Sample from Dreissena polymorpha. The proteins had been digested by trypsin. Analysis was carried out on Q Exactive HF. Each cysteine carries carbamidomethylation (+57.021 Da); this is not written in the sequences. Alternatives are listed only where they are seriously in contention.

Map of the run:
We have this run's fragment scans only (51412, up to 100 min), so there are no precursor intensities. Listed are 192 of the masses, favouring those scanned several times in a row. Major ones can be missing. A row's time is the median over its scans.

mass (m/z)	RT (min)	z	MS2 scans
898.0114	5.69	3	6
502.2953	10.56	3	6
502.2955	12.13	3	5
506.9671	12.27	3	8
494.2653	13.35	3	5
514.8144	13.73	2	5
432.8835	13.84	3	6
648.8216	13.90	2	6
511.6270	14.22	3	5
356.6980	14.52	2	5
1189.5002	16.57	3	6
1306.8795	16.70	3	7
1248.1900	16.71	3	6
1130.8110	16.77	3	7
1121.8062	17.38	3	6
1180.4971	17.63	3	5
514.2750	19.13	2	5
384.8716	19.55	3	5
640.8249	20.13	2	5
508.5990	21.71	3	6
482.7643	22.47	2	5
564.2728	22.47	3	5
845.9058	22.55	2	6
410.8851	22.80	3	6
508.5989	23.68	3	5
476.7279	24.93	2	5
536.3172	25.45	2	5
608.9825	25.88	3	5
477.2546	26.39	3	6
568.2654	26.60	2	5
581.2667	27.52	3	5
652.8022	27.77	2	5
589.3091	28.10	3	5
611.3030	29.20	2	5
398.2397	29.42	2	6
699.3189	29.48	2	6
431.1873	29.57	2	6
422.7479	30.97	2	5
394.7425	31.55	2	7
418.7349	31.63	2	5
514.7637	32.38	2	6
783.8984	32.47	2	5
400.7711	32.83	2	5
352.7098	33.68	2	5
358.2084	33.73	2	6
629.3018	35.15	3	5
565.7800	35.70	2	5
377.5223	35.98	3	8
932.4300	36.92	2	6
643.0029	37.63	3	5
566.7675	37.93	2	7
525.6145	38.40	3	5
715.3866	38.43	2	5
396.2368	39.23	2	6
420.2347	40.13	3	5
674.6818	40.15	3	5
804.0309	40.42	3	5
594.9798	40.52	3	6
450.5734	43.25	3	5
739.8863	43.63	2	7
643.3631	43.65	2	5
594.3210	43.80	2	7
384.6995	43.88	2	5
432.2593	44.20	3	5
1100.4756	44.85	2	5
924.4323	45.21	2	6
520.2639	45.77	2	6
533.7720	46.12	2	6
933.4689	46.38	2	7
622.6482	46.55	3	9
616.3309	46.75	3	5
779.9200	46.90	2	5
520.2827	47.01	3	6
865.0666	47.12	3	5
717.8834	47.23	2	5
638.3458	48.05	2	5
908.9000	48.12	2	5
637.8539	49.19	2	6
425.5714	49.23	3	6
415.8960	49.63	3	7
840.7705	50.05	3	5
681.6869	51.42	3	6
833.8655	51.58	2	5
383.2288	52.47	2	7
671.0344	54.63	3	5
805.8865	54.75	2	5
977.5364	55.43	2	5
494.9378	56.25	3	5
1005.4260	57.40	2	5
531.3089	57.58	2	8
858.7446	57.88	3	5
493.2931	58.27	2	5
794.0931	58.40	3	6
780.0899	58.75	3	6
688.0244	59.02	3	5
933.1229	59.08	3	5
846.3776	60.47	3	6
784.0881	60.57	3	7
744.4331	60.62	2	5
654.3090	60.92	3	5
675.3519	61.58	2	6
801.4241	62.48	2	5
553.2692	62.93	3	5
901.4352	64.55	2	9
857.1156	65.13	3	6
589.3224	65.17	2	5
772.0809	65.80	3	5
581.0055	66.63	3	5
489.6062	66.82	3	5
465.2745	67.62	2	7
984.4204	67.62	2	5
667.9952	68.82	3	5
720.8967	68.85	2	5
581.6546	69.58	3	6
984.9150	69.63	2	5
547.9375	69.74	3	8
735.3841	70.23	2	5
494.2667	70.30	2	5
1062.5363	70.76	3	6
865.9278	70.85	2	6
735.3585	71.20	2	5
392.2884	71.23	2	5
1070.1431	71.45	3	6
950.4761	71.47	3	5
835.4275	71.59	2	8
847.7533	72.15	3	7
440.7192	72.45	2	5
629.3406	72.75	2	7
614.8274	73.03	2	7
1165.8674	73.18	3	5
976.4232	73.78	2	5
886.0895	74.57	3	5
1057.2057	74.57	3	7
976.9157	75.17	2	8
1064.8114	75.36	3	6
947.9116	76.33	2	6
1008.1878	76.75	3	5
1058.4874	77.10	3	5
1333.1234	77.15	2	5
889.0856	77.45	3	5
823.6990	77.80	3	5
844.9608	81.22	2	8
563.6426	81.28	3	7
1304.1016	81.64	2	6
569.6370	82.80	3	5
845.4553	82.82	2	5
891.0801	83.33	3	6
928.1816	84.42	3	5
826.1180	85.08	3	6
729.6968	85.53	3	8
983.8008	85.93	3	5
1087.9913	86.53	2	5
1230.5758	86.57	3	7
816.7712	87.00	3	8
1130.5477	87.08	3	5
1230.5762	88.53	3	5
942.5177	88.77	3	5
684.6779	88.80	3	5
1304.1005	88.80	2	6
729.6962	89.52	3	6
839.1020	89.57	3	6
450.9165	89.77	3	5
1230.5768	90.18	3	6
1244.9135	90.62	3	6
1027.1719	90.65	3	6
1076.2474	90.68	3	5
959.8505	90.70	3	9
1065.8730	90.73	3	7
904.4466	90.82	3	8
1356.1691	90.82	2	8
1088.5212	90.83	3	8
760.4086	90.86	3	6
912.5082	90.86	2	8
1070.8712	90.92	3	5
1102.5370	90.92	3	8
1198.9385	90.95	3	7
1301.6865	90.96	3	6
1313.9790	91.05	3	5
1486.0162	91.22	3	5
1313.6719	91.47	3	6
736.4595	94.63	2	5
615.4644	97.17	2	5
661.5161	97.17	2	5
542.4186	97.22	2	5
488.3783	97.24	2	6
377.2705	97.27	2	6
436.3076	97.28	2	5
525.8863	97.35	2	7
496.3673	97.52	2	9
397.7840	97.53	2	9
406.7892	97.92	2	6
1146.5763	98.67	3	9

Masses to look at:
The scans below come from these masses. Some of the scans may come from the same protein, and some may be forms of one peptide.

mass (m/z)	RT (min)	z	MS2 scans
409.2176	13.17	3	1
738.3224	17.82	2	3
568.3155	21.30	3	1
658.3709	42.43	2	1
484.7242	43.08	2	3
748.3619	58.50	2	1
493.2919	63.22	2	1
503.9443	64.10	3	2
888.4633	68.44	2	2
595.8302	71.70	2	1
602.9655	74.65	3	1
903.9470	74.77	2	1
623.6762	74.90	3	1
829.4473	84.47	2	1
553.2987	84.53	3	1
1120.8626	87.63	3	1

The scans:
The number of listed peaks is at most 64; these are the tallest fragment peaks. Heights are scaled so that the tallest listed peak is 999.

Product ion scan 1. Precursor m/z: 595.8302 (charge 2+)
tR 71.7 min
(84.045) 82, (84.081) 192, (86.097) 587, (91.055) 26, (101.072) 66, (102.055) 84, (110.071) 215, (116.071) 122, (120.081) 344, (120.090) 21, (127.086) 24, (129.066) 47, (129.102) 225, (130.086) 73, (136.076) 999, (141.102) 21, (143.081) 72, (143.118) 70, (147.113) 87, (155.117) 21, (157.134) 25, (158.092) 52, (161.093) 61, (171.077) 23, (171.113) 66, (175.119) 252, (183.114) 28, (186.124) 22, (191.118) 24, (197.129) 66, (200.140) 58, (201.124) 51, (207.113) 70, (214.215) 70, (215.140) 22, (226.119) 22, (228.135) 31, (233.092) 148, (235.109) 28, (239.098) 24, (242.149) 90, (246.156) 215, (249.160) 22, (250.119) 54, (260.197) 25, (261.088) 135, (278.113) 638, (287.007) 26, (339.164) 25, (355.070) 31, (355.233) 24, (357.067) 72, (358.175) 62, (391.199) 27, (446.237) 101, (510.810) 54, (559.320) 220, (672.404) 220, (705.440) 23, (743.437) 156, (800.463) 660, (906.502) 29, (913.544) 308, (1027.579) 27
Interpretation: YNIGAILAEAR (prob. 99%)
Source protein: Probable glutamine--tRNA ligase (DPMN_121065, A0A9D4GSU7)
Assigned peaks: 84.045 [imm(E-H2O)]; 86.097 [imm(L/I)]; 101.072 [int(GA-CO)]; 102.055 [imm(E)]; 129.066 [int(GA)]; 136.076 [imm(Y)]; 143.118 [int(IG-CO)]; 158.092 [y1-NH3]; 171.113 [int(IG)]; 175.119 [y1]; 200.140 [int(NI-CO)]; 228.135 [int(NI)]; 242.149 [int(IGA)]; 246.156 [y2]; 250.119 [a2]; 261.088 [b2-NH3]; 278.113 [b2]; 355.233 [int(IGAI)]; 358.175 [y3-NH3]; 391.199 [b3]; 446.237 [y4]; 559.320 [y5]; 672.404 [y6]; 743.437 [y7]; 800.463 [y8]; 913.544 [y9]; 1027.579 [y10]

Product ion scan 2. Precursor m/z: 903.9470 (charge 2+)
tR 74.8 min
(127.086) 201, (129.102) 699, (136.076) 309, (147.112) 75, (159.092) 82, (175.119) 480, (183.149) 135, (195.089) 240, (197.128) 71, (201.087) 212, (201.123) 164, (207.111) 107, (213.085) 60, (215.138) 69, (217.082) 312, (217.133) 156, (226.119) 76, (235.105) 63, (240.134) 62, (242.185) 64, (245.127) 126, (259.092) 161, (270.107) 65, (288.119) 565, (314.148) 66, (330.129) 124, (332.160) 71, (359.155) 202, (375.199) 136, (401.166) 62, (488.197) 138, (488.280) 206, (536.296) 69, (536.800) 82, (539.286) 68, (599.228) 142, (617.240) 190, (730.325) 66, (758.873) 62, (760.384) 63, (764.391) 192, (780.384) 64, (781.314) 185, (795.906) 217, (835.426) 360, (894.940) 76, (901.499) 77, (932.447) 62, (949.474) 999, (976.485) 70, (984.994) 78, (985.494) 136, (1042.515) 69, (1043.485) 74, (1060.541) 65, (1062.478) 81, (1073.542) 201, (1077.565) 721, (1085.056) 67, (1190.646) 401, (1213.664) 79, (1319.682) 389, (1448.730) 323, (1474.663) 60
Interpretation: TDAAEELKNAFELAER (prob. 99%)
Source protein: Programmed cell death protein 10 dimerisation domain-containing protein (DPMN_135116, A0A9D4G1A0)
Assigned peaks: 175.119 [y1]; 201.087 [int(AE)]; 217.082 [b2]; 242.185 [int(LK)]; 259.092 [int(EE)]; 270.107 [b3-H2O]; 288.119 [b3]; 330.129 [int(AEE)]; 359.155 [b4]; 375.199 [y3]; 401.166 [int(AAEE)]; 488.197 [b5]; 488.280 [y4]; 539.286 [y9++]; 599.228 [b6-H2O]; 617.240 [b6]; 730.325 [b7]; 760.384 [y13++]; 764.391 [y6]; 795.906 [y14++]; 835.426 [y7]; 894.940 [p-H2O++]; 932.447 [y8-NH3]; 949.474 [y8]; 1043.485 [b10]; 1060.541 [y9-NH3]; 1077.565 [y9]; 1190.646 [y10]; 1319.682 [y11]; 1448.730 [y12]

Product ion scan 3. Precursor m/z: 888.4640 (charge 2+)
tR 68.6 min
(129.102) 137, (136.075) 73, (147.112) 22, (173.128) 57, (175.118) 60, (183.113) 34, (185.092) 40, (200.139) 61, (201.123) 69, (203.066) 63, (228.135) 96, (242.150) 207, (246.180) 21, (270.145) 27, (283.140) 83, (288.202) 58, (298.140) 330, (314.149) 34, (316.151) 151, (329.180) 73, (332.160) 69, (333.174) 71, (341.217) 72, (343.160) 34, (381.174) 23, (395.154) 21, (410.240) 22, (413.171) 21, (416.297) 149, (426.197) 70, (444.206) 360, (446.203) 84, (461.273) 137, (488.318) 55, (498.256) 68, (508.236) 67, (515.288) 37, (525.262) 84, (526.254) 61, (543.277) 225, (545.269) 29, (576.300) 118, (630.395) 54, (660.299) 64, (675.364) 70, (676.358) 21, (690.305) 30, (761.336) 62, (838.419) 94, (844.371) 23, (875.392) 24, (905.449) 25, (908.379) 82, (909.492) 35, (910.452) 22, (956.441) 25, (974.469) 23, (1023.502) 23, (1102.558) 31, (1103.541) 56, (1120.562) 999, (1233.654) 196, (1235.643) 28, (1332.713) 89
Interpretation: DSLQVIPNAYVDQSVK (prob. 99%)
Source protein: Probable glutamine--tRNA ligase (DPMN_121065, A0A9D4GSU7)
Assigned peaks: 129.102 [y1-H2O]; 136.075 [imm(Y)]; 147.112 [y1]; 173.128 [int(SL-CO)]; 183.113 [int(SL-H2O)]; 200.139 [int(QV-CO)]; 201.123 [int(SL)]; 203.066 [b2]; 228.135 [int(QV)]; 242.150 [int(LQ)]; 246.180 [y2]; 283.140 [int(PNA)]; 298.140 [b3-H2O]; 316.151 [b3]; 329.180 [int(SLQ)]; 341.217 [int(LQV)]; 343.160 [int(VDQ)]; 426.197 [b4-H2O]; 444.206 [b4]; 446.203 [int(PNAY)]; 461.273 [y4]; 525.262 [b5-H2O]; 526.254 [b5-NH3]; 543.277 [b5]; 545.269 [int(PNAYV)]; 576.300 [y5]; 660.299 [int(PNAYVD)]; 675.364 [y6]; 838.419 [y7]; 1023.502 [y9]; 1102.558 [y10-H2O]; 1103.541 [y10-NH3]; 1120.562 [y10]; 1233.654 [y11]; 1332.713 [y12]

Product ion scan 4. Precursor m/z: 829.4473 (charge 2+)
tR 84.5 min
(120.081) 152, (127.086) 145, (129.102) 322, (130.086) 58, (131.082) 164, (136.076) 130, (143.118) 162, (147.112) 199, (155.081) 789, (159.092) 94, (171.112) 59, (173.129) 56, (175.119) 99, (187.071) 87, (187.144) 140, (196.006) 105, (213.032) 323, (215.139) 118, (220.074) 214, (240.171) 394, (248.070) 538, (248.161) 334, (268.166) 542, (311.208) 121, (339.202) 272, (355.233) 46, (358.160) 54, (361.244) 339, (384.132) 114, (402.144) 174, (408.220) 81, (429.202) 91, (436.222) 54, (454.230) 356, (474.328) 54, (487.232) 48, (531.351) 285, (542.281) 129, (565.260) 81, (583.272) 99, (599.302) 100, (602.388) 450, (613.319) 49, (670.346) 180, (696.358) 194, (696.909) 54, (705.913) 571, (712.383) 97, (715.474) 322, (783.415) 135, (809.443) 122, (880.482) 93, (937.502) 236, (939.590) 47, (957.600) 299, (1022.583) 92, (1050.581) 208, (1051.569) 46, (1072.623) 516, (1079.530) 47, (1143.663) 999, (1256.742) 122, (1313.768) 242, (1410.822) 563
Interpretation: SCPGIADELLAGILTK (prob. 99%)
Source protein: Programmed cell death protein 10 dimerisation domain-containing protein (DPMN_135116, A0A9D4G1A0)
Assigned peaks: 127.086 [int(PG-CO)]; 129.102 [y1-H2O]; 130.086 [y1-NH3]; 143.118 [int(GI-CO)]; 147.112 [y1]; 155.081 [int(PG)]; 171.112 [int(GI)]; 187.071 [int(AD)]; 187.144 [int(LT-CO)]; 215.139 [int(LT)]; 220.074 [a2]; 248.070 [b2]; 248.161 [y2]; 268.166 [int(PGI)]; 339.202 [int(PGIA)]; 355.233 [int(LLAG)]; 358.160 [int(DEL)]; 361.244 [y3]; 384.132 [b4-H2O]; 402.144 [b4]; 454.230 [int(PGIAD)]; 474.328 [y4]; 531.351 [y5]; 583.272 [int(PGIADE)]; 602.388 [y6]; 696.909 [y14-H2O++]; 705.913 [y14++]; 715.474 [y7]; 939.590 [y9-H2O]; 957.600 [y9]; 1072.623 [y10]; 1143.663 [y11]; 1256.742 [y12]; 1313.768 [y13]; 1410.822 [y14]

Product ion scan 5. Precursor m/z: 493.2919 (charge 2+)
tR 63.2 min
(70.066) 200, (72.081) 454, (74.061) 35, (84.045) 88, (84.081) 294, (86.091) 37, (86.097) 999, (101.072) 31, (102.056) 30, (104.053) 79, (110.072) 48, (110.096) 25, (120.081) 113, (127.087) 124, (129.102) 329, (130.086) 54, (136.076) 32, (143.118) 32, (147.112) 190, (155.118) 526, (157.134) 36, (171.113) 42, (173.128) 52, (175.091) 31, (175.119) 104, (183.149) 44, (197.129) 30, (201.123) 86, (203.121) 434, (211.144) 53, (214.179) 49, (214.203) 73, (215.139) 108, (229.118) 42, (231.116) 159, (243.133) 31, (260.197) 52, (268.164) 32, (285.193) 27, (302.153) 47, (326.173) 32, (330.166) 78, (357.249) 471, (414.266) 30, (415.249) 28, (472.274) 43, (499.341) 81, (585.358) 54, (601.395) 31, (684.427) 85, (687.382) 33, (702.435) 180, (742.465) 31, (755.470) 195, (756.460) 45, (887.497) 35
Interpretation: VMAVLDPLK (prob. 99%)
Source protein: Probable glutamine--tRNA ligase (DPMN_121065, A0A9D4GSU7)
Assigned peaks: 70.066 [imm(P)]; 72.081 [imm(V)]; 84.081 [imm(K-NH3)]; 86.097 [imm(L/I)]; 104.053 [imm(M)]; 129.102 [y1-H2O]; 130.086 [y1-NH3]; 143.118 [int(AV-CO)]; 147.112 [y1]; 171.113 [int(AV)]; 183.149 [int(PL-CO)]; 201.123 [int(LD-CO)]; 203.121 [a2]; 211.144 [int(PL)]; 229.118 [int(LD)]; 231.116 [b2]; 260.197 [y2]; 302.153 [b3]; 326.173 [int(LDP)]; 357.249 [y3]; 472.274 [y4]; 585.358 [y5]; 684.427 [y6]; 755.470 [y7]

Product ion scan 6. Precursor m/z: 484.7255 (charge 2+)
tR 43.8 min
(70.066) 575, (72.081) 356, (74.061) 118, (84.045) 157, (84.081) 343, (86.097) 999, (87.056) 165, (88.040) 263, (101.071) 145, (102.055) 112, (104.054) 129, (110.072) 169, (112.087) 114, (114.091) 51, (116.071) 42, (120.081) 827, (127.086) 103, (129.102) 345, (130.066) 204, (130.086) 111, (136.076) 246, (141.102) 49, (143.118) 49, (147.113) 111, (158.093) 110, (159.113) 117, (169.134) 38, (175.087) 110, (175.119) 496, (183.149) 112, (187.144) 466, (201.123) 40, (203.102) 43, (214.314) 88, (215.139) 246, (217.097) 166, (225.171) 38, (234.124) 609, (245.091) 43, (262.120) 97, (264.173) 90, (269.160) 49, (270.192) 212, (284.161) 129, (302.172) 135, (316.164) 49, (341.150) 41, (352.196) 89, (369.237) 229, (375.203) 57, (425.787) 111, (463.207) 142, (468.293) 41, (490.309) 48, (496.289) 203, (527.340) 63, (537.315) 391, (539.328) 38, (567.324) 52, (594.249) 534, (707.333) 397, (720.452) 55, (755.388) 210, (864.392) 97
Interpretation: NFLMQCR (prob. 95%)
Source protein: Eukaryotic translation initiation factor 4E-binding protein 1 (DPMN_025157, A0A9D4LQK9)
Assigned peaks: 84.045 [imm(Q-NH3)]; 86.097 [imm(L/I)]; 87.056 [a1]; 101.071 [imm(Q)]; 104.054 [imm(M)]; 112.087 [imm(R-NH3)]; 120.081 [imm(F)]; 158.093 [y1-NH3]; 175.119 [y1]; 234.124 [a2]; 245.091 [b2-NH3]; 262.120 [b2]; 375.203 [b3]; 463.207 [y3]; 594.249 [y4]; 707.333 [y5]

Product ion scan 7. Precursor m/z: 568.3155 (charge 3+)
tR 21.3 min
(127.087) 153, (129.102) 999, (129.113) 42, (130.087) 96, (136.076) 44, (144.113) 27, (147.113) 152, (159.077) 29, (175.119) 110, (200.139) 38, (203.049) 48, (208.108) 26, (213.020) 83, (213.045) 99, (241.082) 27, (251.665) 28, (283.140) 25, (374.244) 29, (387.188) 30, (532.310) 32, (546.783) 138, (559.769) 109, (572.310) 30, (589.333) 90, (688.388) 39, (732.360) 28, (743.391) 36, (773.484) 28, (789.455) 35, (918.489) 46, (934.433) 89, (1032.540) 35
Interpretation: AKETLKNETVSQNLK (prob. 99%)
Source protein: Probable glutamine--tRNA ligase (DPMN_121065, A0A9D4GSU7)
Assigned peaks: 129.102 [y1-H2O]; 130.087 [y1-NH3]; 147.113 [y1]; 200.139 [b2]; 374.244 [y3]; 572.310 [y5-NH3]; 589.333 [y5]; 688.388 [y6]; 743.391 [y13-H2O++]; 789.455 [y7]; 918.489 [y8]; 1032.540 [y9]

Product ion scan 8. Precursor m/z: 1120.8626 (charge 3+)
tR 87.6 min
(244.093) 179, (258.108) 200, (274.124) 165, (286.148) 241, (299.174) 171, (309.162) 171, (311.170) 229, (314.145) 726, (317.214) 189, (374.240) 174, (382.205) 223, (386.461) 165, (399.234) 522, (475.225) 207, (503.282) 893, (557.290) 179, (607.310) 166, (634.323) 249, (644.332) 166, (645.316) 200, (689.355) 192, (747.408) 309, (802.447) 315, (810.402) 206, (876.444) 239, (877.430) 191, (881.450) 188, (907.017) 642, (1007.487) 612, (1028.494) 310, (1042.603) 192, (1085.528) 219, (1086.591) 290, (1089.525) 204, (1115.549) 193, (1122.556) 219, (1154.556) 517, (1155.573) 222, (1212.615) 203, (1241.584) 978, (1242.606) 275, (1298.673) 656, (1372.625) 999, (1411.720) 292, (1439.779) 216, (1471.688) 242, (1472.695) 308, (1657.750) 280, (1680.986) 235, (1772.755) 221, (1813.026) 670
Interpretation: EAVKESPSAENFLGQDGEVMSFMELMGEAVK as its M+1 isotope (prob. 95%)
Source protein: Probable glutamine--tRNA ligase (DPMN_121065, A0A9D4GSU7)
Assigned peaks: 244.093 [int(EN)]; 258.108 [int(GEA)]; 317.214 [y3]; 503.282 [y5]; 557.290 [b5]; 634.323 [y6]; 644.332 [b6]; 645.316 [b12++]; 747.408 [y7]; 810.402 [b8-H2O]; 876.444 [y8]; 881.450 [b9-H2O]; 1007.487 [y9]; 1028.494 [b10]; 1154.556 [y10]; 1241.584 [y11]; 1372.625 [y12]; 1471.688 [y13]; 1472.695 [y13 isotope]; 1657.750 [y15]; 1772.755 [y16]

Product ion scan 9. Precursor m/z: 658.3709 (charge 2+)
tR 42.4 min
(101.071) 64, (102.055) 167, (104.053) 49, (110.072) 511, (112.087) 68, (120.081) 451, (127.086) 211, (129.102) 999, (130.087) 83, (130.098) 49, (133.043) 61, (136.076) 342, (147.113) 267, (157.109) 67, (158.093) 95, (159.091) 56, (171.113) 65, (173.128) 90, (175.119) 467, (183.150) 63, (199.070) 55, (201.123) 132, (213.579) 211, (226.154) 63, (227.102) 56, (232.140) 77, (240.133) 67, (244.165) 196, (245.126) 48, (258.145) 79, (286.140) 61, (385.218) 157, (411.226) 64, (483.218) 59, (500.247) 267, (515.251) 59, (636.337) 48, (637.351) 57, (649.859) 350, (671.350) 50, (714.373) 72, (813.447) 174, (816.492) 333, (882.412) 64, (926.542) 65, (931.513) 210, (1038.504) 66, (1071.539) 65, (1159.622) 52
Interpretation: RIDDITVIQSR (prob. 99%)
Source protein: C-type lectin domain-containing protein (DPMN_100969, A0A9D4R7X0)
Assigned peaks: 101.071 [imm(Q)]; 112.087 [imm(R-NH3)]; 157.109 [y1-H2O]; 158.093 [y1-NH3]; 175.119 [y1]; 245.126 [y2-NH3]; 385.218 [b3]; 483.218 [b4-NH3]; 500.247 [b4]; 649.859 [p-NH3++]; 714.373 [b6]; 813.447 [b7]; 816.492 [y7]; 926.542 [b8]; 931.513 [y8]; 1159.622 [y10]

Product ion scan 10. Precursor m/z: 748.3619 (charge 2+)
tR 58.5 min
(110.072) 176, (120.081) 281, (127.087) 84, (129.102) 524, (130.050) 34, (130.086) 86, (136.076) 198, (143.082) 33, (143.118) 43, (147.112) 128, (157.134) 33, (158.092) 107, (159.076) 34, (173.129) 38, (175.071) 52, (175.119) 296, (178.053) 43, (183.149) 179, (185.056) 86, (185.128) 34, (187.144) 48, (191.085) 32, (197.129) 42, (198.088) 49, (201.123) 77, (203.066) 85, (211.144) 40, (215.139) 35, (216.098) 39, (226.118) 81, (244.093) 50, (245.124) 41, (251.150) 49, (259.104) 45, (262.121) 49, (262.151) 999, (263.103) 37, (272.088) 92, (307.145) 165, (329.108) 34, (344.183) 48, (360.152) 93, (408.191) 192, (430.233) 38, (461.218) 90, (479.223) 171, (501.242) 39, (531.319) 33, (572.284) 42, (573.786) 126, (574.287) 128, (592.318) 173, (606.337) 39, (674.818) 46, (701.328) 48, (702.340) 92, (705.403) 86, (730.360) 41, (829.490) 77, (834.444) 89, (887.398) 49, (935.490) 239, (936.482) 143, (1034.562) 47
Interpretation: DSSGNVTEILATCK as its M+1 isotope (prob. 99%)
Source protein: Probable glutamine--tRNA ligase (DPMN_121065, A0A9D4GSU7)
Assigned peaks: 129.102 [y1-H2O]; 130.086 [y1-NH3]; 147.112 [y1]; 175.071 [a2]; 185.056 [b2-H2O]; 203.066 [b2]; 259.104 [int(SGN)]; 272.088 [b3-H2O]; 307.145 [y2]; 329.108 [b4-H2O]; 344.183 [int(TEI)]; 408.191 [y3]; 461.218 [y4-H2O]; 479.223 [y4]; 592.318 [y5]; 705.403 [y6]; 834.444 [y7]; 935.490 [y8]; 1034.562 [y9]

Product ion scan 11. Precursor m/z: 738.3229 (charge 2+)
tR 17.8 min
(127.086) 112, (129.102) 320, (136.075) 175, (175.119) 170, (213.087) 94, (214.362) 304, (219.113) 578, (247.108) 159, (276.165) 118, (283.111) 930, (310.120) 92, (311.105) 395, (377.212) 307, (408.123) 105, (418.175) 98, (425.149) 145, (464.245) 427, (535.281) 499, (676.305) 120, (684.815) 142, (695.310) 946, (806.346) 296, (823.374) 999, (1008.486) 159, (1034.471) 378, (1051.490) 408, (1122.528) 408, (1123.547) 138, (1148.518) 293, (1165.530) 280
Interpretation: unknown

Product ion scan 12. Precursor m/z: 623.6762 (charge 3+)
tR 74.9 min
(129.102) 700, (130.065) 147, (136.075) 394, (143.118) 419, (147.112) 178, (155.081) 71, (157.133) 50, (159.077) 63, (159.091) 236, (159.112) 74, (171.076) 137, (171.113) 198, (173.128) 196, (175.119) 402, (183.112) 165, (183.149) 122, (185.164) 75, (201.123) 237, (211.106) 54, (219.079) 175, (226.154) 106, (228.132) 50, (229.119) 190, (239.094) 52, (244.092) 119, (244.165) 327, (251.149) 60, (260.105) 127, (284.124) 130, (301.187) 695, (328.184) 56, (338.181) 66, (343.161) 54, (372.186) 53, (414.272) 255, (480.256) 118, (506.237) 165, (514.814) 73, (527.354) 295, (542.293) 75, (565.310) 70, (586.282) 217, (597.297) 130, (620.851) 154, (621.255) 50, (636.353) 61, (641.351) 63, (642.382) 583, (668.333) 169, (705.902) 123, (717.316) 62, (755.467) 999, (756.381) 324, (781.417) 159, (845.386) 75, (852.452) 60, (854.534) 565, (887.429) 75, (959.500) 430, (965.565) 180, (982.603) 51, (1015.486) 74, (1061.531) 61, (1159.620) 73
Interpretation: AVKNEVDMQVLDLLGPK (prob. 99%)
Source protein: Probable glutamine--tRNA ligase (DPMN_121065, A0A9D4GSU7)
Assigned peaks: 129.102 [y1-H2O]; 143.118 [a2]; 147.112 [y1]; 155.081 [int(GP)]; 171.113 [b2]; 201.123 [int(EV-CO)]; 211.106 [int(EV-H2O)]; 226.154 [y2-H2O]; 228.132 [int(QV)]; 229.119 [int(EV)]; 244.092 [int(NE)]; 244.165 [y2]; 260.105 [int(MQ)]; 301.187 [y3]; 328.184 [int(VLD)]; 343.161 [int(NEV)]; 372.186 [int(KNE)]; 414.272 [y4]; 527.354 [y5]; 542.293 [b5]; 642.382 [y6]; 755.467 [y7]; 756.381 [b7]; 854.534 [y8]; 887.429 [b8]; 965.565 [y9-NH3]; 1015.486 [b9]

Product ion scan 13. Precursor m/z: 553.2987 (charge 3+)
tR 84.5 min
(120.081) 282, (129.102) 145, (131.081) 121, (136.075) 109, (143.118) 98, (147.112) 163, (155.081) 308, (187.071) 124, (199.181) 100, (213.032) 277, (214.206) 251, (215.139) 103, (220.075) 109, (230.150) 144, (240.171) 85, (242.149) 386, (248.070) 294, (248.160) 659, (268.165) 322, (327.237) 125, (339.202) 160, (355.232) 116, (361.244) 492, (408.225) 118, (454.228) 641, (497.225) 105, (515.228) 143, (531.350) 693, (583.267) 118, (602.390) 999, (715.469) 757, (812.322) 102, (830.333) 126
The same neutral mass as scan 4, in a different charge state and at about the same time. The peaks in common include scan 4's b2, y1, y2, y3, y5, y6 and y7.
Interpretation: SCPGIADELLAGILTK (prob. 99%)
Source protein: Programmed cell death protein 10 dimerisation domain-containing protein (DPMN_135116, A0A9D4G1A0)
Assigned peaks: 129.102 [y1-H2O]; 147.112 [y1]; 155.081 [int(PG)]; 187.071 [int(AD)]; 215.139 [int(LT)]; 220.075 [a2]; 230.150 [y2-H2O]; 242.149 [int(GIA)]; 248.070 [b2]; 248.160 [y2]; 268.165 [int(PGI)]; 339.202 [int(PGIA)]; 355.232 [int(LLAG)]; 361.244 [y3]; 454.228 [int(PGIAD)]; 515.228 [b5]; 531.350 [y5]; 602.390 [y6]; 715.469 [y7]; 812.322 [b8-H2O]; 830.333 [b8]

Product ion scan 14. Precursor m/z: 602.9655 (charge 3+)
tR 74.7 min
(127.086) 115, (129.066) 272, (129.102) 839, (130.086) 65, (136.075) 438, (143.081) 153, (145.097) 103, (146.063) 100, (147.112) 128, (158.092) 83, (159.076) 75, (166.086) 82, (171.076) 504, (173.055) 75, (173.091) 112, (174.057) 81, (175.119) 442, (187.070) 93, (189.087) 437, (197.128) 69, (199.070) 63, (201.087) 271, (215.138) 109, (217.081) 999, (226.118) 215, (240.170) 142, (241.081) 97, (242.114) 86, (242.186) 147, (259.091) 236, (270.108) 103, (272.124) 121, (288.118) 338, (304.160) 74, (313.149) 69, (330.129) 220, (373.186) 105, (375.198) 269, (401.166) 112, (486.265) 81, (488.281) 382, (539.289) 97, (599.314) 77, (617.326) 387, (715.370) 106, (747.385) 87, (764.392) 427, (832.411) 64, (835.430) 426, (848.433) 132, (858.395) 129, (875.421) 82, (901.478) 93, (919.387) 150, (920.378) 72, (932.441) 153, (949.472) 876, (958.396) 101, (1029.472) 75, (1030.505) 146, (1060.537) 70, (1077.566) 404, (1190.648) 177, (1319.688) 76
Same neutral mass as scan 2, in a different charge state and at about the same time. Shared peaks include that scan's y4, y6, y7, y8, y9, y9++, y10 and y11.
Interpretation: TDAAEELKNAFELAER (prob. 99%)
Source protein: Programmed cell death protein 10 dimerisation domain-containing protein (DPMN_135116, A0A9D4G1A0)
Assigned peaks: 143.081 [int(AA)]; 158.092 [y1-NH3]; 159.076 [int(DA-CO)]; 173.091 [int(AE-CO)]; 175.119 [y1]; 187.070 [int(DA)]; 189.087 [a2]; 199.070 [b2-H2O]; 201.087 [int(AE)]; 217.081 [b2]; 241.081 [int(EE-H2O)]; 242.186 [int(LK)]; 259.091 [int(EE)]; 270.108 [b3-H2O]; 272.124 [int(AAE)]; 288.118 [b3]; 304.160 [y2]; 330.129 [int(AEE)]; 375.198 [y3]; 401.166 [int(AAEE)]; 488.281 [y4]; 539.289 [y9++]; 599.314 [y5-H2O]; 617.326 [y5]; 764.392 [y6]; 835.430 [y7]; 932.441 [y8-NH3]; 949.472 [y8]; 1060.537 [y9-NH3]; 1077.566 [y9]; 1190.648 [y10]; 1319.688 [y11]

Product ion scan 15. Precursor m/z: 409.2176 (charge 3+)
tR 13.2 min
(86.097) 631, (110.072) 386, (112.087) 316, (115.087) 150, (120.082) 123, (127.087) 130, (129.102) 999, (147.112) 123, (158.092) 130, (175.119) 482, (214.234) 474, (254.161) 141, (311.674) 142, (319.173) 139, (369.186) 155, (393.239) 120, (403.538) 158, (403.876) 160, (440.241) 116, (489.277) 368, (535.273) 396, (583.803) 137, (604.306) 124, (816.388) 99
Interpretation: RPRPDDGLSGR (prob. 99%)
Source protein: Uncharacterized protein (DPMN_134819, A0A9D4FWC0)
Assigned peaks: 86.097 [imm(L/I)]; 112.087 [imm(R-NH3)]; 158.092 [y1-NH3]; 175.119 [y1]; 254.161 [b2]; 311.674 [b5++]; 319.173 [y3]; 369.186 [b6++]; 393.239 [b3-NH3]; 403.538 [p-NH3+++]; 403.876 [p-NH3+++ isotope]; 489.277 [y5]; 535.273 [y10++]; 604.306 [y6]; 816.388 [y8]

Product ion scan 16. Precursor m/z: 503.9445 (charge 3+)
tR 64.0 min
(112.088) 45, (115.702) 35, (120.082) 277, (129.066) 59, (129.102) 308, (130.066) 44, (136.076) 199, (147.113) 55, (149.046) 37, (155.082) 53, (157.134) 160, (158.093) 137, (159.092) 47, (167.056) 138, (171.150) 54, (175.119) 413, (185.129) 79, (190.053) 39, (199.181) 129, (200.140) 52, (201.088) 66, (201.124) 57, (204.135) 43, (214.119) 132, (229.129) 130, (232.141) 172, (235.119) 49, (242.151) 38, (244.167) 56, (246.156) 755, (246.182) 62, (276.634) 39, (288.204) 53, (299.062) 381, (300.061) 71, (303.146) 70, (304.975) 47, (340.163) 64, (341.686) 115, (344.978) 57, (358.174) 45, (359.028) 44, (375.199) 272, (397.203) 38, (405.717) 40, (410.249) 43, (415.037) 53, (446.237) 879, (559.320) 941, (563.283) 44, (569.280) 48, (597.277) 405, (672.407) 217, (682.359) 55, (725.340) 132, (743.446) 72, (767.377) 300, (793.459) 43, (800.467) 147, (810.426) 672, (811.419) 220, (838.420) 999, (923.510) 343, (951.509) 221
Relative to scan 1, this peptide measures about 319.17 Da heavier. The peaks in common include that scan's y1, y2, y4, y5, y6, y7 and y8. Moved by the same mass: scan 1's b2 to 597.277 (b4 here).
Interpretation: YRYNIGAILAEAR (prob. 99%)
Source protein: Probable glutamine--tRNA ligase (DPMN_121065, A0A9D4GSU7)
Assigned peaks: 112.088 [imm(R-NH3)]; 129.066 [int(GA)]; 136.076 [imm(Y)]; 157.134 [int(AI-CO)]; 158.093 [y1-NH3]; 175.119 [y1]; 185.129 [int(AI)]; 201.088 [int(AE)]; 229.129 [y2-NH3]; 242.151 [int(IGA)]; 246.156 [y2]; 303.146 [b2-NH3]; 358.174 [y3-NH3]; 375.199 [y3]; 446.237 [y4]; 559.320 [y5]; 569.280 [a4]; 597.277 [b4]; 672.407 [y6]; 743.446 [y7]; 767.377 [b6]; 800.467 [y8]; 810.426 [a7]; 838.420 [b7]; 923.510 [a8]; 951.509 [b8]

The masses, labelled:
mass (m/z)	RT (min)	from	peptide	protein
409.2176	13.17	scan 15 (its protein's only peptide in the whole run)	RPRPDDGLSGR	Uncharacterized protein (A0A9D4FWC0) (rests on one peptide)
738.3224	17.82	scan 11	unassigned	-
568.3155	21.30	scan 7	AKETLKNETVSQNLK	Probable glutamine--tRNA ligase (A0A9D4GSU7)
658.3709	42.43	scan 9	RIDDITVIQSR	C-type lectin domain-containing protein (A0A9D4R7X0)
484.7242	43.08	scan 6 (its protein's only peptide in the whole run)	NFLMQCR	Eukaryotic translation initiation factor 4E-binding protein 1 (A0A9D4LQK9) (rests on one peptide)
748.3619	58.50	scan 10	DSSGNVTEILATCK as its M+1 isotope	Probable glutamine--tRNA ligase (A0A9D4GSU7)
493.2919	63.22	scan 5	VMAVLDPLK	Probable glutamine--tRNA ligase (A0A9D4GSU7)
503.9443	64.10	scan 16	YRYNIGAILAEAR	Probable glutamine--tRNA ligase (A0A9D4GSU7)
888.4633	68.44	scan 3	DSLQVIPNAYVDQSVK	Probable glutamine--tRNA ligase (A0A9D4GSU7)
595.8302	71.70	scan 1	YNIGAILAEAR	Probable glutamine--tRNA ligase (A0A9D4GSU7)
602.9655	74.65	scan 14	TDAAEELKNAFELAER	Programmed cell death protein 10 dimerisation domain-containing protein (A0A9D4G1A0)
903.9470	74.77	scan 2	TDAAEELKNAFELAER	Programmed cell death protein 10 dimerisation domain-containing protein (A0A9D4G1A0)
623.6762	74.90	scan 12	AVKNEVDMQVLDLLGPK	Probable glutamine--tRNA ligase (A0A9D4GSU7)
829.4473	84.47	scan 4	SCPGIADELLAGILTK	Programmed cell death protein 10 dimerisation domain-containing protein (A0A9D4G1A0)
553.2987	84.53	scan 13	SCPGIADELLAGILTK	Programmed cell death protein 10 dimerisation domain-containing protein (A0A9D4G1A0)
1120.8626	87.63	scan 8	EAVKESPSAENFLGQDGEVMSFMELMGEAVK as its M+1 isotope	Probable glutamine--tRNA ligase (A0A9D4GSU7)

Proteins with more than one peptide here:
- Scans 1, 3, 5, 7, 8, 10, 12 and 16: 8 peptides of Probable glutamine--tRNA ligase (DPMN_121065, A0A9D4GSU7). These scans cover residues 19-33, 142-154, 164-180, 207-237, 575-583, 660-673 and 725-740 of its 782 residues.
- Scans 2, 4, 13 and 14: 2 peptides of Programmed cell death protein 10 dimerisation domain-containing protein (DPMN_135116, A0A9D4G1A0). These scans cover residues 70-101 of its 123 residues.